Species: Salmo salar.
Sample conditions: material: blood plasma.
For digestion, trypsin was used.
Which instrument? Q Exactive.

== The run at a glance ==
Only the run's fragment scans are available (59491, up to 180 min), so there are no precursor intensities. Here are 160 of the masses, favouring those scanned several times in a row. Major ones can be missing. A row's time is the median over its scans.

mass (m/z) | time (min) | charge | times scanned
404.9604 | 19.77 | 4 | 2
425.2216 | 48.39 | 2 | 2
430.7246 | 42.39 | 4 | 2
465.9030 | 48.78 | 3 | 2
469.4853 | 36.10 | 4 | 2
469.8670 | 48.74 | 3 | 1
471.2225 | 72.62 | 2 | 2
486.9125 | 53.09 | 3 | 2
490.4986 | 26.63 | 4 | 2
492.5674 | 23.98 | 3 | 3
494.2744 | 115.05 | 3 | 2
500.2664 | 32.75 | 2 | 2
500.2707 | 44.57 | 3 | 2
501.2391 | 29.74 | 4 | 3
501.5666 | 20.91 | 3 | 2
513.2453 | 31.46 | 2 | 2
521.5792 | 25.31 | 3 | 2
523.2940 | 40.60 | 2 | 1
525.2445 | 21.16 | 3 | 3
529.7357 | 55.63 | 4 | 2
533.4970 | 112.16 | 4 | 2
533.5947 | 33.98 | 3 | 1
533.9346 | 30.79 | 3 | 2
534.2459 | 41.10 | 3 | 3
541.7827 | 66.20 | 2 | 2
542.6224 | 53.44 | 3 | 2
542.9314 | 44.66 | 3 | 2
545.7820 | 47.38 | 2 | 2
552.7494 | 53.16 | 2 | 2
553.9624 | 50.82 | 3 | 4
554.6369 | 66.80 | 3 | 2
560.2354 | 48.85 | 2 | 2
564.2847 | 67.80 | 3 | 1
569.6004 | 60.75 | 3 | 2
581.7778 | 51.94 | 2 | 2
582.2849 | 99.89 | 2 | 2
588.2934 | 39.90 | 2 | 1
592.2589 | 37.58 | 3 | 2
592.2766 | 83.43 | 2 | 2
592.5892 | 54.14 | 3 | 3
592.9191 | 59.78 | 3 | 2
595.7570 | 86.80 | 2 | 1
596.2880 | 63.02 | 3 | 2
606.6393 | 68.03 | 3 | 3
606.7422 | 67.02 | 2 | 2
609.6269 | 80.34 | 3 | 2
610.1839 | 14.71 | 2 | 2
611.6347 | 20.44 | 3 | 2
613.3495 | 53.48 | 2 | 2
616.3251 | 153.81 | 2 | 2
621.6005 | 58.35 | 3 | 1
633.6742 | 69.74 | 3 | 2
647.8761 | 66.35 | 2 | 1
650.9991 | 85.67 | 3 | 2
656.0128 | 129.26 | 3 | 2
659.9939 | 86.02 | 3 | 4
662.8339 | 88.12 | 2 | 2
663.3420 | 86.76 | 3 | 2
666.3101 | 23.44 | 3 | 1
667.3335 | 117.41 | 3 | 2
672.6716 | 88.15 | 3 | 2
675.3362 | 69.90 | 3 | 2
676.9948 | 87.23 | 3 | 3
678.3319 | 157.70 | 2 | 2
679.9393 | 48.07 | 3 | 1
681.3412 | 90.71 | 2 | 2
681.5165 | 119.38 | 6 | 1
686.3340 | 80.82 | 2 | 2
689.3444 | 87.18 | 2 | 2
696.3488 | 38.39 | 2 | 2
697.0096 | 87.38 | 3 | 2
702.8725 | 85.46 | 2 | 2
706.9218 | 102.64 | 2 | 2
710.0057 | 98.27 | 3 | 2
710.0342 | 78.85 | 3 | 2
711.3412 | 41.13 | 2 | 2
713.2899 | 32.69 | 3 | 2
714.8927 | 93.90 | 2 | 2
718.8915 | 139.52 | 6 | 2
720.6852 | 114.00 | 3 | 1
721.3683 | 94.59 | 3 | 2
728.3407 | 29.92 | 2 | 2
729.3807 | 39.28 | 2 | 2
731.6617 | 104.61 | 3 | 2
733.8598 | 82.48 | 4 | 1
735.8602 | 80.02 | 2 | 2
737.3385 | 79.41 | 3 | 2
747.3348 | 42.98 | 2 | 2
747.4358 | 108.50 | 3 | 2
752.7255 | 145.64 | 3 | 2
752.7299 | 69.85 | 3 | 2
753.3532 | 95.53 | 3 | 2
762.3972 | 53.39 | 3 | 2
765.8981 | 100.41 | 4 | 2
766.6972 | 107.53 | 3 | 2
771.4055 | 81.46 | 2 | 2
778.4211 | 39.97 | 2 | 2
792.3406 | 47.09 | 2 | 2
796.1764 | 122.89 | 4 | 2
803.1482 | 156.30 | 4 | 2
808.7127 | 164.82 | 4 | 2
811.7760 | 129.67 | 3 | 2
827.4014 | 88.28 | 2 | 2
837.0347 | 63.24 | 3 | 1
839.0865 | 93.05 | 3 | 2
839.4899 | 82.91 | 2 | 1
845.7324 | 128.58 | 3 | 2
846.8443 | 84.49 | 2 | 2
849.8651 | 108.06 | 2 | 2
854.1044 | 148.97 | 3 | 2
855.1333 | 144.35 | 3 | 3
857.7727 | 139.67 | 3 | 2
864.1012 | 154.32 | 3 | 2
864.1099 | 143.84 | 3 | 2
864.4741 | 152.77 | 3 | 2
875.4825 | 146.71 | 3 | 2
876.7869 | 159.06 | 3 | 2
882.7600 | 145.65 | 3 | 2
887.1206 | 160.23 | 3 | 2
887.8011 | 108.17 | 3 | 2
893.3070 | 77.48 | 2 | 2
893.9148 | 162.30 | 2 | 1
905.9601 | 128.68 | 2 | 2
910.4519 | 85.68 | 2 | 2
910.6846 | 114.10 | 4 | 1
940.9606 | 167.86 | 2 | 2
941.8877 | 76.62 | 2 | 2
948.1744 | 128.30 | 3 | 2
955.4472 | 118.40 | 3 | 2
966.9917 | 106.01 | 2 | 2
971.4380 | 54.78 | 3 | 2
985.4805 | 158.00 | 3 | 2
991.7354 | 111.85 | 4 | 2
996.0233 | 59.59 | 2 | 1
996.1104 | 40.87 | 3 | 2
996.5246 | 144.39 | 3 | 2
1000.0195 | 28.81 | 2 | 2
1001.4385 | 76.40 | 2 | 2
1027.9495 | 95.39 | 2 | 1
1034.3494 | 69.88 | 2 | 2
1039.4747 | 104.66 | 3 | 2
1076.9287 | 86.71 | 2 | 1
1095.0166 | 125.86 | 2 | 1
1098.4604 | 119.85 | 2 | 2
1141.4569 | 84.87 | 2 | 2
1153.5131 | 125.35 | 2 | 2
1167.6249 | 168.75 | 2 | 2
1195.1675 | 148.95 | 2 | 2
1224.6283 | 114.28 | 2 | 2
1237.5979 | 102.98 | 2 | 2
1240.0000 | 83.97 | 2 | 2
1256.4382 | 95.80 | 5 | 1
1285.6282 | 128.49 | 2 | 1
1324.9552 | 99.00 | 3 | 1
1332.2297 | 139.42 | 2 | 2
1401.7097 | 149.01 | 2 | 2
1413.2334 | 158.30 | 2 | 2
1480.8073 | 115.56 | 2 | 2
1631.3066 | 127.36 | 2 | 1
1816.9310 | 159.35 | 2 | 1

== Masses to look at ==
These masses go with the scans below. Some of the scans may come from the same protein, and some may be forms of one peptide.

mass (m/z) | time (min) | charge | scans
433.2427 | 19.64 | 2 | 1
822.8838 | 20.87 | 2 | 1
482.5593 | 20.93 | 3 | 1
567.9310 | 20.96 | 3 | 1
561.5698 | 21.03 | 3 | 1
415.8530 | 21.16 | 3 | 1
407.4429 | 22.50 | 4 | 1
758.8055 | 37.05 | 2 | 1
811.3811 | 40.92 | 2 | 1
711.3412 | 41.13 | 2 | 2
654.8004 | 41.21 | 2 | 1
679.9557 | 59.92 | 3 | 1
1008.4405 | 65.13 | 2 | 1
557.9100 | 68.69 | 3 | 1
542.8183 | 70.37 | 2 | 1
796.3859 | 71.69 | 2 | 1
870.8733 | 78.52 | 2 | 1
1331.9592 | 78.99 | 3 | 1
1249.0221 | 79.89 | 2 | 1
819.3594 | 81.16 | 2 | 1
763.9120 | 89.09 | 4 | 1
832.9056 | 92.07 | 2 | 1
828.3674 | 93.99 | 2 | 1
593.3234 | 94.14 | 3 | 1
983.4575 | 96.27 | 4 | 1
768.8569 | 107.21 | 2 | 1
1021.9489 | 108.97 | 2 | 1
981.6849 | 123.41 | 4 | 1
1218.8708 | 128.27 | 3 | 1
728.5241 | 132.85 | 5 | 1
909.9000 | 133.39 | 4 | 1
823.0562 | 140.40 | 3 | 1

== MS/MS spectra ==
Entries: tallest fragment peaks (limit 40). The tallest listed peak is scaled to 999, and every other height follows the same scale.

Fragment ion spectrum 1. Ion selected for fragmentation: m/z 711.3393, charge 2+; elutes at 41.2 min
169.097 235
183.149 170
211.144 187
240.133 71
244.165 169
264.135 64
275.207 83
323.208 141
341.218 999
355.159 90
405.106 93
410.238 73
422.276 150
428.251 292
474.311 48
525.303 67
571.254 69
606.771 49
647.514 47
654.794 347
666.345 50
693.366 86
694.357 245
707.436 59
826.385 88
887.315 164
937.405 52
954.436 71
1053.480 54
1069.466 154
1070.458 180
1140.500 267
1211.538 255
Interpreted peaks: 275.207 [y_2 +KK] | 422.276 [y_3 +F] | 666.345 [y_5 +ED] | 826.385 [y_6 +C[+57.0215]] | 954.436 [y_7 +Q] | 1069.466 [y_8 +D] | 1140.500 [y_9 +A] | 1211.538 [y_10 +A] | 654.794 [y_11++ +P] | 211.144 [b_2 +LP] | 937.405 [y_7-NH3] | 183.149 [a_2] | 240.133 [internal-PAA] | 355.159 [internal-PAAD] | 405.106 [internal-C[+57.0215]ED]
Proposed sequence: LPAADQC[+57.0215]EDFKK, secure, 99%
From: Albumin 1 (alb1, P21848) (or a close relative)

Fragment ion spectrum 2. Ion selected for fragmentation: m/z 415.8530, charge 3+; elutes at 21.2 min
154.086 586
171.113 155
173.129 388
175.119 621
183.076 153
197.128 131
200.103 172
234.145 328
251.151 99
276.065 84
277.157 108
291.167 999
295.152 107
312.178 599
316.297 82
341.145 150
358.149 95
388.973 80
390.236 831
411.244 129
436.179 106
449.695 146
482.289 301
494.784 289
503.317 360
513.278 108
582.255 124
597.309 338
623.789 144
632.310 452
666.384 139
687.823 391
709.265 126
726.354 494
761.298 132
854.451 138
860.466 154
Interpreted peaks: 175.119 [y_1 +R] | 312.178 [y_2 +H] | 411.244 [y_3 +V] | 482.289 [y_4 +A] | 597.309 [y_5 +D] | 726.354 [y_6 +E] | 854.451 [y_7 +K] | 295.152 [y_2-NH3]
Proposed sequence: AC[+57.0215]C[+57.0215]KEDAVHR, secure, 99%
From: Albumin 1 (alb1, P21848) (or a close relative)

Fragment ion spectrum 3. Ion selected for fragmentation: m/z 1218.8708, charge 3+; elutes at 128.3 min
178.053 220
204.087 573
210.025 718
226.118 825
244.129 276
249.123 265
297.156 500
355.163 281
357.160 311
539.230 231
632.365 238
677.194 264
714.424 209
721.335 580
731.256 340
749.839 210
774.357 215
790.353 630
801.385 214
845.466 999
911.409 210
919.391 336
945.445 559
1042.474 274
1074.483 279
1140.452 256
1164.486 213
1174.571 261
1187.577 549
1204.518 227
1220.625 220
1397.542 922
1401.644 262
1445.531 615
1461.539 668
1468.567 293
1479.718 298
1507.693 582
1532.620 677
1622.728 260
Interpreted peaks: 539.230 [y_4] | 1461.539 [y_12] | 731.256 [y_12++] | 357.160 [b_3 +MPQ] | 790.353 [b_7] | 919.391 [b_8 +E] | 1164.486 [b_11 +MGG] | 721.335 [y_6-CH4SO] | 1140.452 [y_10-CH4SO] | 1468.567 [y_13-CH4SO]
Proposed sequence: MPQASFQEMGGMVDKIVATVAPC[+57.0215]C[+57.0215]SGDM[+15.9949]VTC[+57.0215]MK isolated at M+2, outside chance, 35% or MPQASFQEMGGM[+15.9949]VDKIVATVAPC[+57.0215]C[+57.0215]SGDMVTC[+57.0215]MK isolated at M+2, outside chance, 15% or MPQASFQEM[+15.9949]GGMVDKIVATVAPC[+57.0215]C[+57.0215]SGDMVTC[+57.0215]MK isolated at M+2, outside chance, 5%
From: Albumin 1 (alb1, P21848), if the peptide is right

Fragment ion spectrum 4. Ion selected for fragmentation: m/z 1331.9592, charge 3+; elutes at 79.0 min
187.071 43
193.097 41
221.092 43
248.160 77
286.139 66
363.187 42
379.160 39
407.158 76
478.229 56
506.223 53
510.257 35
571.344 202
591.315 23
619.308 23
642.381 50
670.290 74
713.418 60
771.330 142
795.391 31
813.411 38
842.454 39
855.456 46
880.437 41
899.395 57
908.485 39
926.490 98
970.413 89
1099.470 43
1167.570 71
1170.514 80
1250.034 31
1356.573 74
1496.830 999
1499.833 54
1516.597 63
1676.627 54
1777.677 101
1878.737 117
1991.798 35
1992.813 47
Interpreted peaks: 248.160 [y_2 +TK] | 363.187 [y_3 +D] | 510.257 [y_4 +F] | 670.290 [y_5 +C[+57.0215]] | 771.330 [y_6 +T] | 899.395 [y_7 +Q] | 970.413 [y_8 +A] | 1099.470 [y_9 +E] | 1170.514 [y_10 +A] | 1356.573 [y_12 +GE] | 1516.597 [y_13 +C[+57.0215]] | 1676.627 [y_14 +C[+57.0215]] | 1777.677 [y_15 +T] | 1878.737 [y_16 +T] | 1991.798 [y_17 +L] | 286.139 [internal-GEV] | 407.158 [internal-GYGE] | 1992.813 [y_17 iso1]
Proposed sequence: NPM[+15.9949]LPPHVVLAIAKGYGEVLTTC[+57.0215]C[+57.0215]GEAEAQTC[+57.0215]FDTK, favoured, 75% or NPMLPPH[+15.9949]VVLAIAKGYGEVLTTC[+57.0215]C[+57.0215]GEAEAQTC[+57.0215]FDTK, outside chance, 5%
From: Albumin 1 (alb1, P21848) (or a close relative), if the peptide is right

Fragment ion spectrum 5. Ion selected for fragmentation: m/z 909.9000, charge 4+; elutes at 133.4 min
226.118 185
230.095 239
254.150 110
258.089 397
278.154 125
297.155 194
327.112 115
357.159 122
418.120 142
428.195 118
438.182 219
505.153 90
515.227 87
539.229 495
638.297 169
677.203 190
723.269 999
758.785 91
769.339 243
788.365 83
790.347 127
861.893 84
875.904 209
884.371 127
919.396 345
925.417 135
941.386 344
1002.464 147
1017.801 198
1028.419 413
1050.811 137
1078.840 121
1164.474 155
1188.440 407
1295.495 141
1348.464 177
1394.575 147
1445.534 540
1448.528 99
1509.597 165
Interpreted peaks: 278.154 [y_2 +MK] | 438.182 [y_3 +C[+57.0215]] | 539.229 [y_4 +T] | 638.297 [y_5 +V] | 769.339 [y_6 +M] | 884.371 [y_7 +D] | 941.386 [y_8 +G] | 1028.419 [y_9 +S] | 1188.440 [y_10 +C[+57.0215]] | 1348.464 [y_11 +C[+57.0215]] | 1445.534 [y_12 +P] | 723.269 [y_12++] | 758.785 [y_13++ +A] | 357.159 [b_3 +MPQ] | 428.195 [b_4 +A] | 515.227 [b_5 +S] | 790.347 [b_7 +FQ] | 919.396 [b_8 +E] | 1164.474 [b_11 +MGG] | 1394.575 [b_13 +MV] | 1509.597 [b_14 +D] | 875.904 [b_16++ +KI] | 1002.464 [b_19-H2O++] | 226.118 [internal-PQ] | 230.095 [internal-PC[+57.0215]-CO] | 258.089 [internal-PC[+57.0215]] | 297.155 [internal-PQA] | 418.120 [internal-PC[+57.0215]C[+57.0215]] | 505.153 [internal-PC[+57.0215]C[+57.0215]S] | 677.203 [internal-PC[+57.0215]C[+57.0215]SGD]
Proposed sequence: MPQASFQEMGGMVDKIVATVAPC[+57.0215]C[+57.0215]SGDMVTC[+57.0215]MK, secure, 99%
From: Albumin 1 (alb1, P21848)

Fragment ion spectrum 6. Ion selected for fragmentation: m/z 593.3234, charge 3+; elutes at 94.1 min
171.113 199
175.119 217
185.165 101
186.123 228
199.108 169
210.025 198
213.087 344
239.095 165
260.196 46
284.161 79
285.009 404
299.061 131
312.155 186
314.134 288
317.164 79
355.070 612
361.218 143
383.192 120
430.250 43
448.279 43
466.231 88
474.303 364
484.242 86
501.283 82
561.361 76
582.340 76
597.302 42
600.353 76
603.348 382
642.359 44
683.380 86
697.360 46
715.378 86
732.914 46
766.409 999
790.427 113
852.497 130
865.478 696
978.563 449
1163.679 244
Interpreted peaks: 175.119 [y_1 +R] | 361.218 [y_3 +SV] | 474.303 [y_4 +I] | 603.348 [y_5 +E] | 766.409 [y_6 +Y] | 865.478 [y_7 +V] | 978.563 [y_8 +L] | 1163.679 [y_10 +GK] | 582.340 [y_10++] | 683.380 [y_12++ +AM] | 732.914 [y_13++ +V] | 790.427 [y_14++ +D] | 199.108 [b_2 +TP] | 314.134 [b_3 +D] | 484.242 [b_5 +VA] | 466.231 [b_5-H2O] | 171.113 [a_2] | 186.123 [internal-GK] | 213.087 [internal-PD] | 312.155 [internal-PDV] | 317.164 [internal-MGK] | 383.192 [internal-PDVA] | 430.250 [internal-MGKL]
Proposed sequence: TPDVAMGKLVYEISVR, secure, 99%
From: Albumin 1 (alb1, P21848) (or a close relative)

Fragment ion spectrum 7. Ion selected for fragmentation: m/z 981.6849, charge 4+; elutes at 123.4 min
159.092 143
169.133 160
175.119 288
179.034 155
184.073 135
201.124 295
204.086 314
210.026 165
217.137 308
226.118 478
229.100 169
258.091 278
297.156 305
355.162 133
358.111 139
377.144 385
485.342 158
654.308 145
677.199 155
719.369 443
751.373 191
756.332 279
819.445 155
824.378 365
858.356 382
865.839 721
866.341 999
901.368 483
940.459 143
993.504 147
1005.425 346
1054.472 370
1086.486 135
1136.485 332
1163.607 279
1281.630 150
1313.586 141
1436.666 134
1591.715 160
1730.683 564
Interpreted peaks: 175.119 [y_1 +R] | 824.378 [y_6] | 1054.472 [y_8 +MV] | 1313.586 [y_11 +SGD] | 1730.683 [y_14 +PC[+57.0215]C[+57.0215]] | 865.839 [y_14++] | 901.368 [y_15++ +A] | 1086.486 [y_19++] | 1436.666 [y_26++] | 1136.485 [y_30+++] | 229.100 [b_2 +MP] | 1591.715 [b_30-NH3++] | 297.156 [internal-PQA] | 677.199 [internal-PC[+57.0215]C[+57.0215]SGD] | 866.341 [y_14++ iso1]
Proposed sequence: MPQASFQEMGGMVDKIVATVAPC[+57.0215]C[+57.0215]SGDMVTC[+57.0215]MKER isolated at M+2, uncertain, 55% or MPQASFQ[+0.9840]EMGGMVDKIVATVAPC[+57.0215]C[+57.0215]SGDMVTC[+57.0215]MKER isolated at M+1, outside chance, 15% or MPQ[+0.9840]ASFQEMGGMVDKIVATVAPC[+57.0215]C[+57.0215]SGDMVTC[+57.0215]MKER isolated at M+1, outside chance, 15%
From: Albumin 1 (alb1, P21848)

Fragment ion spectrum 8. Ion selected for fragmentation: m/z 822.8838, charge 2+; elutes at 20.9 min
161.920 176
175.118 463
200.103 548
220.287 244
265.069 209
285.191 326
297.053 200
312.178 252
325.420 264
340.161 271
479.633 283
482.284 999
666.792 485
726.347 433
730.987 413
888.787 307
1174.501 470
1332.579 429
Against scan 2, the neutral mass is about 399.22 Da heavier. Shared peaks include that scan's y_1, y_2, y_4 and y_6.
Interpreted peaks: 175.118 [y_1 +R] | 312.178 [y_2 +H] | 482.284 [y_4 +AV] | 726.347 [y_6 +ED] | 1174.501 [y_9 +C[+57.0215]C[+57.0215]K] | 1332.579 [y_11 +SA] | 666.792 [y_11++] | 200.103 [b_3 +AAG]
Proposed sequence: AAGLSAC[+57.0215]C[+57.0215]KEDAVHR, secure, 99%
From: Albumin 1 (alb1, P21848) (or a close relative)

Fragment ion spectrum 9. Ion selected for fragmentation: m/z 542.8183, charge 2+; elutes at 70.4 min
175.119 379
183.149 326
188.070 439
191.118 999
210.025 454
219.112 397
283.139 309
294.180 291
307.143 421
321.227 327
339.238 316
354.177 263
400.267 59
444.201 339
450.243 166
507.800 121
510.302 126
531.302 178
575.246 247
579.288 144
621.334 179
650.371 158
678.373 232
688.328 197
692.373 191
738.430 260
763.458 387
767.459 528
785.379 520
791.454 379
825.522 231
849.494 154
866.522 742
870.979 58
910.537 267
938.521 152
Interpreted peaks: 294.180 [y_2 +FK] | 767.459 [y_6] | 866.522 [y_7 +V] | 219.112 [b_2 +AF] | 531.302 [b_5 +VGR] | 678.373 [b_6 +F] | 791.454 [b_7 +I] | 938.521 [b_8 +F] | 849.494 [y_7-NH3] | 191.118 [a_2] | 650.371 [a_6] | 763.458 [a_7]
Proposed sequence: AFVGRFIFK, secure, 99%
From: Albumin 1 (alb1, P21848) (or a close relative)

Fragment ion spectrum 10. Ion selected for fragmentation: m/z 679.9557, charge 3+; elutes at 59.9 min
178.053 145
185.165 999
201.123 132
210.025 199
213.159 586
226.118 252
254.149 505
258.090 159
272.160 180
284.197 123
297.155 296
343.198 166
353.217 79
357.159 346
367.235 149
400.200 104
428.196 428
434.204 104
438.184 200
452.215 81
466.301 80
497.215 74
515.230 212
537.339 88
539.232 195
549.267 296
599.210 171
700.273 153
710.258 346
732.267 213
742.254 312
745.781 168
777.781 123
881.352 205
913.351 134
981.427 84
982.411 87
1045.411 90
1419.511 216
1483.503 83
Interpreted peaks: 438.184 [y_3 +C[+57.0215]MK] | 539.232 [y_4 +T] | 1483.503 [y_12] | 742.254 [y_12++] | 777.781 [y_13++ +A] | 913.351 [y_16++ +ATV] | 213.159 [b_2 +IV] | 284.197 [b_3 +A] | 1419.511 [y_12-CH4SO] | 710.258 [y_12-CH4SO++] | 745.781 [y_13-CH4SO++] | 881.352 [y_16-CH4SO++] | 367.235 [b_4-H2O] | 466.301 [b_5-H2O] | 537.339 [b_6-H2O] | 185.165 [a_2] | 254.149 [internal-VAT-H2O] | 272.160 [internal-VAT] | 343.198 [internal-ATVA] | 428.196 [internal-VAPC[+57.0215]]
Proposed sequence: IVATVAPC[+57.0215]C[+57.0215]SGDM[+15.9949]VTC[+57.0215]MK and a sodium ion in place of a proton (+21.982 Da), position not fixed by the fragments, uncertain, 40%
From: Albumin 1 (alb1, P21848) (or a close relative), if the peptide is right

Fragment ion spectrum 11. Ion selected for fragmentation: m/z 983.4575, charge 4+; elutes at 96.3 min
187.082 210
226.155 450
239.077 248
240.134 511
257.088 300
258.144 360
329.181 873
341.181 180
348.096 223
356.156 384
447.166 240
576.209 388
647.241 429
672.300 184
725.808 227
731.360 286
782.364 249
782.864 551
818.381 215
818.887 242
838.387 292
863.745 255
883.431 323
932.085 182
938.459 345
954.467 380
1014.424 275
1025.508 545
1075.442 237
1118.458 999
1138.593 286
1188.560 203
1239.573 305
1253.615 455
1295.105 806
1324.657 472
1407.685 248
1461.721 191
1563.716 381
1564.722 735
Interpreted peaks: 883.431 [y_7] | 954.467 [y_8 +A] | 1025.508 [y_9 +A] | 1138.593 [y_10 +I] | 1253.615 [y_11 +D] | 1324.657 [y_12 +A] | 1461.721 [y_13 +H] | 731.360 [y_13++] | 1188.560 [y_21++] | 938.459 [y_25+++] | 348.096 [b_3 +[+43.0058]-GSC[+57.0215]] | 447.166 [b_4 +V] | 576.209 [b_5 +E] | 647.241 [b_6 +A] | 1118.458 [b_10] | 672.300 [b_12++ +PK] | 226.155 [internal-KP] | 240.134 [internal-GLS-H2O] | 258.144 [internal-GLS] | 341.181 [internal-KPD]
Proposed sequence: [+43.0058]-GSC[+57.0215]VEAMKPDPKPDGLSEHYDIHADIAAVC[+57.0215]QTFTK, uncertain, 40%
From: Albumin 1 (alb1, P21848), if the peptide is right

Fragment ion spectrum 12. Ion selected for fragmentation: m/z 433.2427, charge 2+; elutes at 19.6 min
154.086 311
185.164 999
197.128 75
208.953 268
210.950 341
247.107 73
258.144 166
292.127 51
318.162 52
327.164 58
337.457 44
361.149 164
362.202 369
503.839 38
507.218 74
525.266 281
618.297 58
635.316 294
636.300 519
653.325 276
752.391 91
Interpreted peaks: 362.202 [y_3 +SQK] | 525.266 [y_4 +Y] | 653.325 [y_5 +Q] | 327.164 [y_5++] | 752.391 [y_6 +V] | 258.144 [y_2-NH3] | 635.316 [y_5-H2O] | 636.300 [y_5-NH3] | 318.162 [y_5-H2O++] | 185.164 [a_2] | 292.127 [internal-QY] | 507.218 [internal-QYSQ]
Proposed sequence: LVQYSQK, probable, 90%
From: Albumin 1 (alb1, P21848) (or a close relative)

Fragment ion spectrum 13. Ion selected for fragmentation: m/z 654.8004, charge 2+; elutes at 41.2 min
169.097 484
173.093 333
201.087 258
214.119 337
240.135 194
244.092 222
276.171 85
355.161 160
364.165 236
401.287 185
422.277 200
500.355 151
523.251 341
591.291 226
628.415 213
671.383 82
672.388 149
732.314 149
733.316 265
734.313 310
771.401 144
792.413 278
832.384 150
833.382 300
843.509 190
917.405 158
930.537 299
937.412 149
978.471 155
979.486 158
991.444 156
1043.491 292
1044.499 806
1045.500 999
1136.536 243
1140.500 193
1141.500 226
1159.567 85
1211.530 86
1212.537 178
Relative to scan 1, the neutral mass is about 113.08 Da lighter. The peaks in common include scan 1's y_3, y_9 and y_10.
Interpreted peaks: 422.277 [y_3 +FKK] | 1140.500 [y_9] | 1211.530 [y_10 +A] | 169.097 [b_2 +PA] | 240.135 [b_3 +A] | 355.161 [b_4 +D] | 937.412 [y_7-NH3] | 1141.500 [y_9 iso1]
Proposed sequence: PAADQC[+57.0215]EDFKK, favoured, 80%
From: Albumin 1 (alb1, P21848) (or a close relative), if the peptide is right

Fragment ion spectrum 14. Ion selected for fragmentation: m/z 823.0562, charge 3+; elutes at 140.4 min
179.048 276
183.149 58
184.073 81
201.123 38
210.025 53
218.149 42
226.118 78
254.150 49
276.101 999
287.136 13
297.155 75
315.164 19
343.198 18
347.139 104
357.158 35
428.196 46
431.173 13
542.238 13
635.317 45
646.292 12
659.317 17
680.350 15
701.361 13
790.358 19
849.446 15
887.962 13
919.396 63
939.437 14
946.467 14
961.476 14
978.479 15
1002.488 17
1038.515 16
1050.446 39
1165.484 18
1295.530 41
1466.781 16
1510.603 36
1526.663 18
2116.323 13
Compared with scan 5, this peptide measures about 1169.42 Da lighter. Shared peaks include scan 5's b_3, b_4, b_7 and b_8.
Interpreted peaks: 179.048 [y_1 +C[+57.0215]] | 276.101 [y_2 +P] | 347.139 [y_3 +A] | 357.158 [b_3 +MPQ] | 428.196 [b_4 +A] | 790.358 [b_7 +SFQ] | 919.396 [b_8 +E] | 1050.446 [b_9 +M] | 1295.530 [b_12 +GGM] | 1002.488 [b_19-H2O++] | 201.123 [internal-TV] | 226.118 [internal-PQ] | 287.136 [internal-QAS] | 297.155 [internal-PQA] | 343.198 [internal-VDK] | 659.317 [internal-PQASFQ]
Proposed sequence: MPQASFQEMGGMVDKIVATVAPC[+57.0215], probable, 90%
From: Albumin 1 (alb1, P21848)

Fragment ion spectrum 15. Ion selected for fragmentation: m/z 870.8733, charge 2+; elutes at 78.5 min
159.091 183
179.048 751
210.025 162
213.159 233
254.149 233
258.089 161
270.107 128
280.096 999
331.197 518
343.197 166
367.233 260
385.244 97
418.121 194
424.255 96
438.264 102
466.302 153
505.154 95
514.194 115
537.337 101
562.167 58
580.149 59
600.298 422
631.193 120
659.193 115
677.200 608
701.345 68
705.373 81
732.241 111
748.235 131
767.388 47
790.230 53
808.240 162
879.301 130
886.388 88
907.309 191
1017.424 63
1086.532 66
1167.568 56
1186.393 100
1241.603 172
Interpreted peaks: 179.048 [y_1 +C[+57.0215]] | 280.096 [y_2 +T] | 1186.393 [y_10] | 213.159 [b_2 +IV] | 385.244 [b_4 +AT] | 367.233 [b_4-H2O] | 466.302 [b_5-H2O] | 537.337 [b_6-H2O] | 343.197 [internal-ATVA] | 418.121 [internal-PC[+57.0215]C[+57.0215]] | 505.154 [internal-PC[+57.0215]C[+57.0215]S] | 677.200 [internal-PC[+57.0215]C[+57.0215]SGD]
Proposed sequence: IVATVAPC[+57.0215]C[+57.0215]SGDMVTC[+57.0215], probable, 90%
From: Albumin 1 (alb1, P21848) (or a close relative)

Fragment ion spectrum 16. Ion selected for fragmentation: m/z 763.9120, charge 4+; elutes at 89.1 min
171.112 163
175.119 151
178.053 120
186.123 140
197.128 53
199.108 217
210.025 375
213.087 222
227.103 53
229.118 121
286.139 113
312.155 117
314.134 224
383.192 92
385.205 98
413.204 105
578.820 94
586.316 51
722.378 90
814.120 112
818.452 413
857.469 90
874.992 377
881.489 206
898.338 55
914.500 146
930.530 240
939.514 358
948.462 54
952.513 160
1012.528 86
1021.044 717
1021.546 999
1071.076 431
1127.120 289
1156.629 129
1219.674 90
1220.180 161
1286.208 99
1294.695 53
Relative to scan 6, the neutral mass is about 1274.67 Da heavier. Shared peaks include that scan's b_2, b_3 and y_1. Moved by the same mass, divided by the ion's charge: that scan's y_10++ to 1219.674 (y_21++ here).
Interpreted peaks: 175.119 [y_1 +R] | 930.530 [y_8] | 1156.629 [y_10 +PE] | 578.820 [y_10++] | 818.452 [y_14++] | 874.992 [y_15++ +I] | 939.514 [y_16++ +E] | 1021.044 [y_17++ +Y] | 1127.120 [y_19++ +LV] | 1219.674 [y_21++ +GK] | 199.108 [b_2 +TP] | 314.134 [b_3 +D] | 413.204 [b_4 +V] | 1012.528 [y_17-NH3++] | 171.112 [a_2] | 286.139 [a_3] | 385.205 [a_4] | 186.123 [internal-GK] | 213.087 [internal-PD] | 227.103 [internal-PE] | 312.155 [internal-PDV] | 383.192 [internal-PDVA] | 1021.546 [y_17++ iso1] | 1220.180 [y_21++ iso1]
Proposed sequence: TPDVAMGKLVYEISVRHPESSQQVILR, probable, 90%
From: Albumin 1 (alb1, P21848) (or a close relative)

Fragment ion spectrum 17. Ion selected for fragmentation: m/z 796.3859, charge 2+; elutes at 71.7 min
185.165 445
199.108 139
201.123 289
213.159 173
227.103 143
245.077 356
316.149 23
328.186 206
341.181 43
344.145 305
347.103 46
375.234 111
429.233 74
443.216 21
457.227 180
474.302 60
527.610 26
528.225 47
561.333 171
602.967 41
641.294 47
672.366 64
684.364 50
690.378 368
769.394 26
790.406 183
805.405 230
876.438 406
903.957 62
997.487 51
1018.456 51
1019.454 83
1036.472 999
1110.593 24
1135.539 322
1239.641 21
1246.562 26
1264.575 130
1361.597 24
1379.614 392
Interpreted peaks: 375.234 [y_3 +LSR] | 474.302 [y_4 +V] | 561.333 [y_5 +S] | 690.378 [y_6 +E] | 805.405 [y_7 +D] | 876.438 [y_8 +A] | 1036.472 [y_9 +C[+57.0215]] | 1135.539 [y_10 +V] | 1264.575 [y_11 +E] | 1379.614 [y_12 +D] | 213.159 [b_2 +LV] | 328.186 [b_3 +D] | 457.227 [b_4 +E] | 672.366 [y_6-H2O] | 1018.456 [y_9-H2O] | 1019.454 [y_9-NH3] | 1246.562 [y_11-H2O] | 1361.597 [y_12-H2O] | 185.165 [a_2] | 429.233 [a_4] | 201.123 [internal-LS] | 245.077 [internal-DE] | 316.149 [internal-ESV] | 344.145 [internal-VDE] | 347.103 [internal-C[+57.0215]AD] | 443.216 [internal-VDEV]
Proposed sequence: LVDEVC[+57.0215]ADESVLSR, secure, 99%
From: Albumin 1 (alb1, P21848) (or a close relative)

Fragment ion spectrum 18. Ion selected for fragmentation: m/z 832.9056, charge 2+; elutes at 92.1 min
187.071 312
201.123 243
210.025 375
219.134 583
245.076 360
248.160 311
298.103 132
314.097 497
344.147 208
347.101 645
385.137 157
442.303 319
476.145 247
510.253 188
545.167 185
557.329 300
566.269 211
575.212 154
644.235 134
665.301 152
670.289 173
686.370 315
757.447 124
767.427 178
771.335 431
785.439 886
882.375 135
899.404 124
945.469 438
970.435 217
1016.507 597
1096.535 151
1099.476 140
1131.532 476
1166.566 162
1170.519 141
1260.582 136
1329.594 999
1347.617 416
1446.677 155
Interpreted peaks: 219.134 [y_2 +LS] | 442.303 [b_4] | 557.329 [b_5 +D] | 686.370 [b_6 +E] | 785.439 [b_7 +V] | 945.469 [b_8 +C[+57.0215]] | 1016.507 [b_9 +A] | 1131.532 [b_10 +D] | 566.269 [b_10++] | 1260.582 [b_11 +E] | 1347.617 [b_12 +S] | 1446.677 [b_13 +V] | 201.123 [y_2-H2O] | 767.427 [b_7-H2O] | 1329.594 [b_12-H2O] | 665.301 [b_12-H2O++] | 757.447 [a_7] | 187.071 [internal-AD] | 245.076 [internal-DE] | 344.147 [internal-VDE] | 347.101 [internal-C[+57.0215]AD] | 476.145 [internal-C[+57.0215]ADE]
Proposed sequence: KTLVDEVC[+57.0215]ADESVLS, secure, 99%
From: Albumin 1 (alb1, P21848) (or a close relative)

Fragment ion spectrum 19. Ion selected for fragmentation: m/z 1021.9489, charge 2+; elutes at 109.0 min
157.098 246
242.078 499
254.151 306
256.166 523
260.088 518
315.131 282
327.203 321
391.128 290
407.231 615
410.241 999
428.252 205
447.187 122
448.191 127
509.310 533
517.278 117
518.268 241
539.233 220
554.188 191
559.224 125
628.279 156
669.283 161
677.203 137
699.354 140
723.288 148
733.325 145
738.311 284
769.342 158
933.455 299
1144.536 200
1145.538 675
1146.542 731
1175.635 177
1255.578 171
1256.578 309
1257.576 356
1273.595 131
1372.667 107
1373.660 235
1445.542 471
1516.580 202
Interpreted peaks: 539.233 [y_4] | 769.342 [y_6 +MV] | 1445.542 [y_12] | 1516.580 [y_13 +A] | 157.098 [b_1 +[+43.0058]-I] | 256.166 [b_2 +V] | 327.203 [b_3 +A] | 428.252 [b_4 +T] | 410.241 [b_4-H2O] | 509.310 [b_5-H2O] | 242.078 [internal-SGD-H2O] | 260.088 [internal-SGD] | 391.128 [internal-SGDM] | 677.203 [internal-PC[+57.0215]C[+57.0215]SGD]
Proposed sequence: [+43.0058]-IVATVAPC[+57.0215]C[+57.0215]SGDMVTC[+57.0215]MK, uncertain, 40%
From: Albumin 1 (alb1, P21848) (or a close relative), if the peptide is right

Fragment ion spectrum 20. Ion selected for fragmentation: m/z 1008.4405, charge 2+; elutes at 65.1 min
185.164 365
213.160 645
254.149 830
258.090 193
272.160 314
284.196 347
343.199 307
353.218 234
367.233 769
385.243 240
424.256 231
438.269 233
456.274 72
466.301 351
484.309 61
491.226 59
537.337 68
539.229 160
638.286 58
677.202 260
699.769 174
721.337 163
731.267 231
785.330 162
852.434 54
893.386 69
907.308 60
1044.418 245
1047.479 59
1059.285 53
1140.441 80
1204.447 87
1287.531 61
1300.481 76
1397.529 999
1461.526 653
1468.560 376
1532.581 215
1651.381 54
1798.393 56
Compared with scan 15, this peptide measures about 275.13 Da heavier. Shared peaks include that scan's b_2 and b_4. Shifted by that mass: that scan's y_10 to 1461.526 (y_12 here).
Interpreted peaks: 539.229 [y_4] | 785.330 [y_6 +M[+15.9949]V] | 1044.418 [y_9 +SGD] | 1204.447 [y_10 +C[+57.0215]] | 1461.526 [y_12 +PC[+57.0215]] | 731.267 [y_12++] | 1532.581 [y_13 +A] | 213.160 [b_2 +IV] | 284.196 [b_3 +A] | 385.243 [b_4 +T] | 484.309 [b_5 +V] | 721.337 [y_6-CH4SO] | 893.386 [y_8-CH4SO] | 1140.441 [y_10-CH4SO] | 1300.481 [y_11-CH4SO] | 1397.529 [y_12-CH4SO] | 1468.560 [y_13-CH4SO] | 367.233 [b_4-H2O] | 466.301 [b_5-H2O] | 537.337 [b_6-H2O] | 185.164 [a_2] | 254.149 [internal-VAT-H2O] | 258.090 [internal-PC[+57.0215]] | 272.160 [internal-VAT] | 343.199 [internal-ATVA] | 677.202 [internal-PC[+57.0215]C[+57.0215]SGD]
Proposed sequence: IVATVAPC[+57.0215]C[+57.0215]SGDM[+15.9949]VTC[+57.0215]MK, secure, 98%
From: Albumin 1 (alb1, P21848) (or a close relative)

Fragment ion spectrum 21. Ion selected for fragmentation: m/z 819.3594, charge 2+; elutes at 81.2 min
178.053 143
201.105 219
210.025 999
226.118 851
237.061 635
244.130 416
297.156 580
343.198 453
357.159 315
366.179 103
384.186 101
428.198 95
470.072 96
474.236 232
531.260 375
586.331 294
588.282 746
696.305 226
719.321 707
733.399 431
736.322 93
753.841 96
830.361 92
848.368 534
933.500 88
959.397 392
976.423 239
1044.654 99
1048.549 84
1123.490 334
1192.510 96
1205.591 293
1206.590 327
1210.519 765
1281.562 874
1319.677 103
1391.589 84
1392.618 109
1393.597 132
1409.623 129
Interpreted peaks: 244.130 [y_2 +D[-18.0106]K] | 343.198 [y_3 +V] | 474.236 [y_4 +M] | 531.260 [y_5 +G] | 588.282 [y_6 +G] | 719.321 [y_7 +M] | 848.368 [y_8 +E] | 976.423 [y_9 +Q] | 1123.490 [y_10 +F] | 1210.519 [y_11 +S] | 1281.562 [y_12 +A] | 1409.623 [y_13 +Q] | 753.841 [y_14++ +P] | 357.159 [b_3 +MPQ] | 428.198 [b_4 +A] | 226.118 [y_2-H2O] | 830.361 [y_8-H2O] | 959.397 [y_9-NH3] | 1192.510 [y_11-H2O] | 696.305 [y_13-H2O++] | 201.105 [a_2] | 297.156 [internal-PQA] | 384.186 [internal-PQAS]
Proposed sequence: MPQASFQEMGGMVD[-18.0106]K, probable, 90%
From: Albumin 1 (alb1, P21848)

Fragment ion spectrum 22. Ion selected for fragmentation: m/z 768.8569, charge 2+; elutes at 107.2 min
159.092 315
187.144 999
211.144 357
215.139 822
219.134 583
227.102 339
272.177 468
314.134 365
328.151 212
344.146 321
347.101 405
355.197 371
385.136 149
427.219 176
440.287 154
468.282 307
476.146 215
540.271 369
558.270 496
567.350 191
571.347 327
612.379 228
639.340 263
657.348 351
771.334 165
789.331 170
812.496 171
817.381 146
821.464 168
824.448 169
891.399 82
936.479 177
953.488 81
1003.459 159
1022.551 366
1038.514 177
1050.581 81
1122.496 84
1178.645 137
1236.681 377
Compared with scan 18, this peptide measures about 128.10 Da lighter. The peaks in common include that scan's y_2. Shifted by that mass: scan 18's b_6 to 558.270 (b_5 here), b_7 to 657.348 (b_6 here), b_8 to 817.381 (b_7 here).
Interpreted peaks: 219.134 [y_2 +LS] | 215.139 [b_2 +TL] | 558.270 [b_5 +VDE] | 657.348 [b_6 +V] | 817.381 [b_7 +C[+57.0215]] | 1003.459 [b_9 +AD] | 540.271 [b_5-H2O] | 639.340 [b_6-H2O] | 187.144 [a_2] | 344.146 [internal-VDE] | 347.101 [internal-C[+57.0215]AD] | 476.146 [internal-C[+57.0215]ADE]
Proposed sequence: TLVDEVC[+57.0215]ADESVLS, probable, 90%
From: Albumin 1 (alb1, P21848) (or a close relative)

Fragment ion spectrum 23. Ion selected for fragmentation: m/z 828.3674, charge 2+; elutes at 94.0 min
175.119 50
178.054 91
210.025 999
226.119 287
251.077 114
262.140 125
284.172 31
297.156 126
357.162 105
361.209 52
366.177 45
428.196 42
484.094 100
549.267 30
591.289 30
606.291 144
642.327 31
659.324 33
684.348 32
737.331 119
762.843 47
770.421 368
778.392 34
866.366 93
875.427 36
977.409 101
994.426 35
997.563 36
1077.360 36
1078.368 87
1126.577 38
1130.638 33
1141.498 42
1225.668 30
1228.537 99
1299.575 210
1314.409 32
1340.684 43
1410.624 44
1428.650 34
Against scan 21, this peptide measures about 18.02 Da heavier. Recurring here: that scan's b_3 and b_4. Moved by the same mass: that scan's y_2 to 262.140, y_3 to 361.209, y_5 to 549.267, y_6 to 606.291, y_7 to 737.331.
Interpreted peaks: 262.140 [y_2 +DK] | 361.209 [y_3 +V] | 549.267 [y_5 +GM] | 606.291 [y_6 +G] | 737.331 [y_7 +M] | 866.366 [y_8 +E] | 994.426 [y_9 +Q] | 1141.498 [y_10 +F] | 1228.537 [y_11 +S] | 1299.575 [y_12 +A] | 762.843 [y_14++ +PQ] | 357.162 [b_3 +MPQ] | 428.196 [b_4 +A] | 977.409 [y_9-NH3] | 1410.624 [y_13-NH3] | 297.156 [internal-PQA]
Proposed sequence: MPQASFQEMGGMVDK, secure, 99%
From: Albumin 1 (alb1, P21848)

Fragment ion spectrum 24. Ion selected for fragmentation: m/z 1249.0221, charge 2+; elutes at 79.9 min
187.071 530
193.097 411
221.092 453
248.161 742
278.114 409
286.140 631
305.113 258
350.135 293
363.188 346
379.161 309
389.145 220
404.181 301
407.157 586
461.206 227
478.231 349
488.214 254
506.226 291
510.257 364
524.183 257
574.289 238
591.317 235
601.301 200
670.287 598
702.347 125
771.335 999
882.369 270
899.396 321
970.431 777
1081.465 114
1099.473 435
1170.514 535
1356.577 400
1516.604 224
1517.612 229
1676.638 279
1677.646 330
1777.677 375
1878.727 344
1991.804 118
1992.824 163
Interpreted peaks: 248.161 [y_2 +TK] | 363.188 [y_3 +D] | 510.257 [y_4 +F] | 670.287 [y_5 +C[+57.0215]] | 771.335 [y_6 +T] | 899.396 [y_7 +Q] | 970.431 [y_8 +A] | 1099.473 [y_9 +E] | 1170.514 [y_10 +A] | 1356.577 [y_12 +GE] | 1516.604 [y_13 +C[+57.0215]] | 1676.638 [y_14 +C[+57.0215]] | 1777.677 [y_15 +T] | 1878.727 [y_16 +T] | 1991.804 [y_17 +L] | 221.092 [b_2 +GY] | 278.114 [b_3 +G] | 407.157 [b_4 +E] | 506.226 [b_5 +V] | 882.369 [y_7-NH3] | 1081.465 [y_9-H2O] | 389.145 [b_4-H2O] | 488.214 [b_5-H2O] | 601.301 [b_6-H2O] | 702.347 [b_7-H2O] | 193.097 [a_2] | 379.161 [a_4] | 478.231 [a_5] | 187.071 [internal-GE] | 286.140 [internal-GEV] | 350.135 [internal-YGE] | 524.183 [internal-TC[+57.0215]FD] | 1517.612 [y_13 iso1] | 1677.646 [y_14 iso1] | 1992.824 [y_17 iso1]
Proposed sequence: GYGEVLTTC[+57.0215]C[+57.0215]GEAEAQTC[+57.0215]FDTK, secure, 99%
From: Albumin 1 (alb1, P21848) (or a close relative)

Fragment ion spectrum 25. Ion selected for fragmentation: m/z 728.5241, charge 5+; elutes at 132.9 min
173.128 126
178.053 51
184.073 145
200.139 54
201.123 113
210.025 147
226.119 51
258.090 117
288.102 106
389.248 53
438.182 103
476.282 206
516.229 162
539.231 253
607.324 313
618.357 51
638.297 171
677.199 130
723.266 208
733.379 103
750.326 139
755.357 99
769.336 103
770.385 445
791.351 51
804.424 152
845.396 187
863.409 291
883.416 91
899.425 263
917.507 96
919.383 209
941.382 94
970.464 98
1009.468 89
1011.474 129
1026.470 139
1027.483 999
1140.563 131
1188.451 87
Interpreted peaks: 438.182 [y_3 +C[+57.0215]MK] | 539.231 [y_4 +T] | 638.297 [y_5 +V] | 769.336 [y_6 +M] | 941.382 [y_8 +GD] | 1188.451 [y_10 +C[+57.0215]S] | 723.266 [y_12++ +PC[+57.0215]] | 919.383 [b_8] | 1011.474 [b_19++] | 677.199 [internal-PC[+57.0215]C[+57.0215]SGD]
Proposed sequence: MPQASFQEMGGMVDKIVATVAPC[+57.0215]C[+57.0215]SGDMVTC[+57.0215]MK isolated at M+2, probable, 90%
From: Albumin 1 (alb1, P21848)

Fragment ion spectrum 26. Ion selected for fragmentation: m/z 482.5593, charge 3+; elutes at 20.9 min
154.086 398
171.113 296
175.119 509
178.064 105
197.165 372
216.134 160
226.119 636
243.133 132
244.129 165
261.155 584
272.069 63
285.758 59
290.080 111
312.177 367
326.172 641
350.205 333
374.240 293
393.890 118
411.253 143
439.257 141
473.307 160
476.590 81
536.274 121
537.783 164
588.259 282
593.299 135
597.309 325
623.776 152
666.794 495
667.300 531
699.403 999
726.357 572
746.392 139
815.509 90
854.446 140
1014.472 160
Compared with scan 8, the neutral mass is about 199.10 Da lighter. Shared peaks include scan 8's y_1, y_2, y_6 and y_11++.
Interpreted peaks: 175.119 [y_1 +R] | 312.177 [y_2 +H] | 411.253 [y_3 +V] | 597.309 [y_5 +DA] | 726.357 [y_6 +E] | 854.446 [y_7 +K] | 1014.472 [y_8 +C[+57.0215]] | 666.794 [y_11++ +SAC[+57.0215]] | 667.300 [y_11++ iso1]
Proposed sequence: LSAC[+57.0215]C[+57.0215]KEDAVHR, secure, 99%
From: Albumin 1 (alb1, P21848) (or a close relative)

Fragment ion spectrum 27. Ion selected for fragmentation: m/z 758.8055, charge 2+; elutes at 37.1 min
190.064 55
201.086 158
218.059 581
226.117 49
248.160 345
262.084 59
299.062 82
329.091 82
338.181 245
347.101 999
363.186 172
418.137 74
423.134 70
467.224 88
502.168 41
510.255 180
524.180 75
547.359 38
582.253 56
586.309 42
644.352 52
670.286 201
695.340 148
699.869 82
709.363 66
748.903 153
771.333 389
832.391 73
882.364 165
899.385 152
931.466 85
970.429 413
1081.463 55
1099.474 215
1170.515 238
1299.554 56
Compared with scan 24, this peptide measures about 980.43 Da lighter. Shared peaks include scan 24's y_3, y_4, y_5, y_6, y_7, y_8, y_9 and y_10.
Interpreted peaks: 248.160 [y_2 +TK] | 363.186 [y_3 +D] | 510.255 [y_4 +F] | 670.286 [y_5 +C[+57.0215]] | 771.333 [y_6 +T] | 899.385 [y_7 +Q] | 970.429 [y_8 +A] | 1099.474 [y_9 +E] | 1170.515 [y_10 +A] | 1299.554 [y_11 +E] | 218.059 [b_2 +C[+57.0215]G] | 347.101 [b_3 +E] | 418.137 [b_4 +A] | 882.364 [y_7-NH3] | 1081.463 [y_9-H2O] | 329.091 [b_3-H2O] | 190.064 [a_2] | 201.086 [internal-EA] | 262.084 [internal-TC[+57.0215]] | 423.134 [internal-C[+57.0215]FD] | 524.180 [internal-TC[+57.0215]FD]
Proposed sequence: C[+57.0215]GEAEAQTC[+57.0215]FDTK, secure, 99%
From: Albumin 1 (alb1, P21848) (or a close relative)

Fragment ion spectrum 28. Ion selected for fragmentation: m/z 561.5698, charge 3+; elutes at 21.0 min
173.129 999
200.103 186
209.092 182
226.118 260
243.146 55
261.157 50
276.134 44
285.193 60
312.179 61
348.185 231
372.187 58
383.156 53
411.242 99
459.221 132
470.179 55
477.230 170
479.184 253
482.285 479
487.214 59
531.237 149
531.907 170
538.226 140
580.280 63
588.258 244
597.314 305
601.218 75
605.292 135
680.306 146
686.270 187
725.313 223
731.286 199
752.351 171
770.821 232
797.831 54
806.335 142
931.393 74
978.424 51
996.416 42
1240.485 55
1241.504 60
Relative to scan 8, this peptide measures about 37.93 Da heavier. Recurring here: that scan's b_3, y_2 and y_4.
Interpreted peaks: 312.179 [y_2 +HR] | 411.242 [y_3 +V] | 482.285 [y_4 +A] | 597.314 [y_5 +D] | 770.821 [y_13++] | 806.335 [y_14++ +A] | 200.103 [b_3 +AAG] | 601.218 [b_11++] | 686.270 [b_13++ +AV] | 580.280 [y_5-NH3] | 797.831 [y_14-NH3++]
Proposed sequence: AAGLSAC[+57.0215]C[+57.0215]KEDAVHR with a calcium ion in place of two protons (+37.947 Da); the site is not settled, probable, 90%
From: Albumin 1 (alb1, P21848) (or a close relative)

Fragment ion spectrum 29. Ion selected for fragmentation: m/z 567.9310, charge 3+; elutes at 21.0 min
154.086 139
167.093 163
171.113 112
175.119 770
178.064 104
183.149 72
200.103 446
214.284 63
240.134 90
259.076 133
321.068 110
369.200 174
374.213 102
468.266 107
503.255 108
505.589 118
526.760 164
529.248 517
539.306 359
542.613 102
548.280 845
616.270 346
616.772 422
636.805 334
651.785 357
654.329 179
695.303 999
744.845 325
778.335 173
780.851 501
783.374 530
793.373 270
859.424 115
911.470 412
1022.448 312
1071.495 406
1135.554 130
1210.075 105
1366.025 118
Relative to scan 8, this peptide measures about 57.02 Da heavier. The peaks in common include scan 8's b_3 and y_1. Shifted by that mass, divided by the ion's charge: scan 8's y_2 to 369.200, y_4 to 539.306, y_6 to 783.374, y_11++ to 695.303.
Interpreted peaks: 175.119 [y_1 +R] | 369.200 [y_2 +H[+57.0215]] | 468.266 [y_3 +V] | 539.306 [y_4 +A] | 654.329 [y_5 +D] | 783.374 [y_6 +E] | 911.470 [y_7 +K] | 1071.495 [y_8 +C[+57.0215]] | 616.270 [y_9++ +C[+57.0215]] | 651.785 [y_10++ +A] | 695.303 [y_11++ +S] | 200.103 [b_3 +AAG] | 171.113 [internal-GL] | 321.068 [internal-C[+57.0215]C[+57.0215]] | 616.772 [y_9++ iso1]
Proposed sequence: AAGLSAC[+57.0215]C[+57.0215]KEDAVH[+57.0215]R, probable, 90%
From: Albumin 1 (alb1, P21848) (or a close relative)

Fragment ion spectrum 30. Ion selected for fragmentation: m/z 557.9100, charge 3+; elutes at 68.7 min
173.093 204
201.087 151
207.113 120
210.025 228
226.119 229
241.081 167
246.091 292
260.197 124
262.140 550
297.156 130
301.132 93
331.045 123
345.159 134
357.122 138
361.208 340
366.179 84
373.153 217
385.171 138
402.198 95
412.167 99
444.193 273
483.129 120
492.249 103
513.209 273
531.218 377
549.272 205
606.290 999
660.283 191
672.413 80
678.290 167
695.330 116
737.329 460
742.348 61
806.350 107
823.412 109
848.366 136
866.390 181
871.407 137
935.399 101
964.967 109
Against scan 23, this peptide measures about 15.99 Da heavier. The peaks in common include that scan's y_2, y_3, y_5, y_6 and y_7. Moved by the same mass: that scan's b_3 to 373.153, b_4 to 444.193.
Interpreted peaks: 262.140 [y_2 +DK] | 361.208 [y_3 +V] | 492.249 [y_4 +M] | 549.272 [y_5 +G] | 606.290 [y_6 +G] | 737.329 [y_7 +M] | 373.153 [b_3 +M[+15.9949]PQ] | 444.193 [b_4 +A] | 531.218 [b_5 +S] | 678.290 [b_6 +F] | 806.350 [b_7 +Q] | 935.399 [b_8 +E] | 848.366 [y_8-H2O] | 513.209 [b_5-H2O] | 660.283 [b_6-H2O] | 742.348 [b_7-CH4SO] | 345.159 [a_3] | 226.119 [internal-PQ] | 246.091 [internal-MGG] | 297.156 [internal-PQA]
Proposed sequence: M[+15.9949]PQASFQEMGGMVDK, secure, 99%
From: Albumin 1 (alb1, P21848)

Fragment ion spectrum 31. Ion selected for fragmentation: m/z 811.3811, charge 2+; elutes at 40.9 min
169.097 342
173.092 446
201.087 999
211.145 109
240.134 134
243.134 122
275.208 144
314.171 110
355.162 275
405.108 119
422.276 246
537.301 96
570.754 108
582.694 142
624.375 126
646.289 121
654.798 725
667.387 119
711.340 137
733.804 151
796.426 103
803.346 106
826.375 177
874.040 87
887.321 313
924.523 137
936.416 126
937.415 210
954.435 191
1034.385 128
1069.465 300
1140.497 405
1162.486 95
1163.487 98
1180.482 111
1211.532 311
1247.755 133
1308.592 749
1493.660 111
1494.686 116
Against scan 1, this peptide measures about 200.08 Da heavier. The peaks in common include that scan's y_2, y_3, y_6, y_7, y_8, y_9, y_10 and y_11++.
Interpreted peaks: 275.208 [y_2 +KK] | 422.276 [y_3 +F] | 537.301 [y_4 +D] | 826.375 [y_6 +C[+57.0215]E] | 954.435 [y_7 +Q] | 1069.465 [y_8 +D] | 1140.497 [y_9 +A] | 570.754 [y_9++] | 1211.532 [y_10 +A] | 1308.592 [y_11 +P] | 654.798 [y_11++] | 711.340 [y_12++ +L] | 201.087 [b_2 +AE] | 314.171 [b_3 +L] | 936.416 [y_7-H2O] | 937.415 [y_7-NH3] | 646.289 [y_11-NH3++] | 173.092 [a_2] | 169.097 [internal-PA] | 211.145 [internal-LP] | 240.134 [internal-PAA] | 243.134 [internal-EL] | 355.162 [internal-PAAD] | 405.108 [internal-C[+57.0215]ED]
Proposed sequence: AELPAADQC[+57.0215]EDFKK, secure, 99%
From: Albumin 1 (alb1, P21848) (or a close relative)

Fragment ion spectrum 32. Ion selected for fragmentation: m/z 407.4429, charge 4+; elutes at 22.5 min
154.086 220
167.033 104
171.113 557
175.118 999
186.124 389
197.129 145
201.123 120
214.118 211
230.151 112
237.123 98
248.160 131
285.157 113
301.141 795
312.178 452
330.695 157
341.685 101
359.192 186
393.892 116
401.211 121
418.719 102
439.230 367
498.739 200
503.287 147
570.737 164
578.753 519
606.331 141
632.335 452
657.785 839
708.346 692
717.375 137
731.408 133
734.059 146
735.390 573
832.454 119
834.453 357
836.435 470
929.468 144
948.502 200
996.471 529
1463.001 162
Relative to scan 8, the neutral mass is about 18.01 Da lighter. Shared peaks include scan 8's y_1 and y_2. Moved by the same mass, divided by the ion's charge: that scan's y_6 to 708.346, y_11++ to 657.785.
Interpreted peaks: 175.118 [y_1 +R] | 312.178 [y_2 +H] | 708.346 [y_6] | 836.435 [y_7 +K] | 418.719 [y_7++] | 996.471 [y_8 +C[+57.0215]] | 498.739 [y_8++] | 578.753 [y_9++ +C[+57.0215]] | 657.785 [y_11++ +SA] | 171.113 [internal-GL] | 201.123 [internal-LS]
Proposed sequence: AAGLSAC[+57.0215]C[+57.0215]KED[-18.0106]AVHR, favoured, 70% or AAGLSAC[+57.0215]C[+57.0215]KE[-18.0106]DAVHR, outside chance, 20%
From: Albumin 1 (alb1, P21848) (or a close relative)

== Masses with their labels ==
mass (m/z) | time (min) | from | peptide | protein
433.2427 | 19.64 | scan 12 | LVQYSQK | alb1 (or a close relative)
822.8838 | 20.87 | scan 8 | AAGLSAC[+57.0215]C[+57.0215]KEDAVHR | alb1 (or a close relative)
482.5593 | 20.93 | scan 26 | LSAC[+57.0215]C[+57.0215]KEDAVHR | alb1 (or a close relative)
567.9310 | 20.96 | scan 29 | AAGLSAC[+57.0215]C[+57.0215]KEDAVH[+57.0215]R | alb1 (or a close relative)
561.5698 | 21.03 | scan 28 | AAGLSAC[+57.0215]C[+57.0215]KEDAVHR and a calcium ion in place of two protons (+37.947 Da), position not fixed by the fragments | alb1 (or a close relative)
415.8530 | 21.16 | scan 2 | AC[+57.0215]C[+57.0215]KEDAVHR | alb1 (or a close relative)
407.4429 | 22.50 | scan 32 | AAGLSAC[+57.0215]C[+57.0215]KED[-18.0106]AVHR (site uncertain) | alb1 (or a close relative)
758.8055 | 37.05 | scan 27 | C[+57.0215]GEAEAQTC[+57.0215]FDTK | alb1 (or a close relative)
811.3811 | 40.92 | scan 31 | AELPAADQC[+57.0215]EDFKK | alb1 (or a close relative)
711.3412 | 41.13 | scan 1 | LPAADQC[+57.0215]EDFKK | alb1 (or a close relative)
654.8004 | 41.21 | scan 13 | PAADQC[+57.0215]EDFKK (uncertain) | alb1 (or a close relative), if the peptide is right
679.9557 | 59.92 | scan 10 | IVATVAPC[+57.0215]C[+57.0215]SGDM[+15.9949]VTC[+57.0215]MK plus a sodium ion in place of a proton (+21.982 Da), site not determined (only a guess) | alb1 (or a close relative), if the peptide is right
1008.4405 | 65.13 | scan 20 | IVATVAPC[+57.0215]C[+57.0215]SGDM[+15.9949]VTC[+57.0215]MK | alb1 (or a close relative)
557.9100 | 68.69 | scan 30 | M[+15.9949]PQASFQEMGGMVDK | alb1
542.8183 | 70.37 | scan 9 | AFVGRFIFK | alb1 (or a close relative)
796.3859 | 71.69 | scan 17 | LVDEVC[+57.0215]ADESVLSR | alb1 (or a close relative)
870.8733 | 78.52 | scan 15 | IVATVAPC[+57.0215]C[+57.0215]SGDMVTC[+57.0215] | alb1 (or a close relative)
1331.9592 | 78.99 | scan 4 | NPM[+15.9949]LPPHVVLAIAKGYGEVLTTC[+57.0215]C[+57.0215]GEAEAQTC[+57.0215]FDTK (uncertain) | alb1 (or a close relative), if the peptide is right
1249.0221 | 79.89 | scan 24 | GYGEVLTTC[+57.0215]C[+57.0215]GEAEAQTC[+57.0215]FDTK | alb1 (or a close relative)
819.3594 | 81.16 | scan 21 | MPQASFQEMGGMVD[-18.0106]K | alb1
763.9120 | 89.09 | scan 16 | TPDVAMGKLVYEISVRHPESSQQVILR | alb1 (or a close relative)
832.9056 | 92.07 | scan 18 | KTLVDEVC[+57.0215]ADESVLS | alb1 (or a close relative)
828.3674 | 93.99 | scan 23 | MPQASFQEMGGMVDK | alb1
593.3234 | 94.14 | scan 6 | TPDVAMGKLVYEISVR | alb1 (or a close relative)
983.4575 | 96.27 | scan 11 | [+43.0058]-GSC[+57.0215]VEAMKPDPKPDGLSEHYDIHADIAAVC[+57.0215]QTFTK (only a guess) | alb1, if the peptide is right
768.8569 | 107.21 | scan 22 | TLVDEVC[+57.0215]ADESVLS | alb1 (or a close relative)
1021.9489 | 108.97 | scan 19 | [+43.0058]-IVATVAPC[+57.0215]C[+57.0215]SGDMVTC[+57.0215]MK (only a guess) | alb1 (or a close relative), if the peptide is right
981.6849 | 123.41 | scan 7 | MPQASFQEMGGMVDKIVATVAPC[+57.0215]C[+57.0215]SGDMVTC[+57.0215]MKER isolated at M+2 (uncertain) | alb1
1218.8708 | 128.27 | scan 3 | MPQASFQEMGGMVDKIVATVAPC[+57.0215]C[+57.0215]SGDM[+15.9949]VTC[+57.0215]MK isolated at M+2 (only a guess) | alb1, if the peptide is right
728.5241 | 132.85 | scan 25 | MPQASFQEMGGMVDKIVATVAPC[+57.0215]C[+57.0215]SGDMVTC[+57.0215]MK isolated at M+2 | alb1
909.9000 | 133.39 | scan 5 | MPQASFQEMGGMVDKIVATVAPC[+57.0215]C[+57.0215]SGDMVTC[+57.0215]MK | alb1
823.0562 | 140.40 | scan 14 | MPQASFQEMGGMVDKIVATVAPC[+57.0215] | alb1

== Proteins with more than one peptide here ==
- Scans 1, 2, 5, 6, 7, 8, 9, 12, 14, 15, 16, 17, 18, 20, 21, 22, 23, 24, 25, 26, 27, 28, 29, 30, 31 and 32: 20 peptides of Albumin 1 (alb1, P21848). These scans cover residues 134-147, 151-159, 178-199, 234-306 and 342-368 of its 608 residues. 16 of the peptides could also come from a close relative. Scans 3, 4, 10, 11, 13 and 19 may belong here too.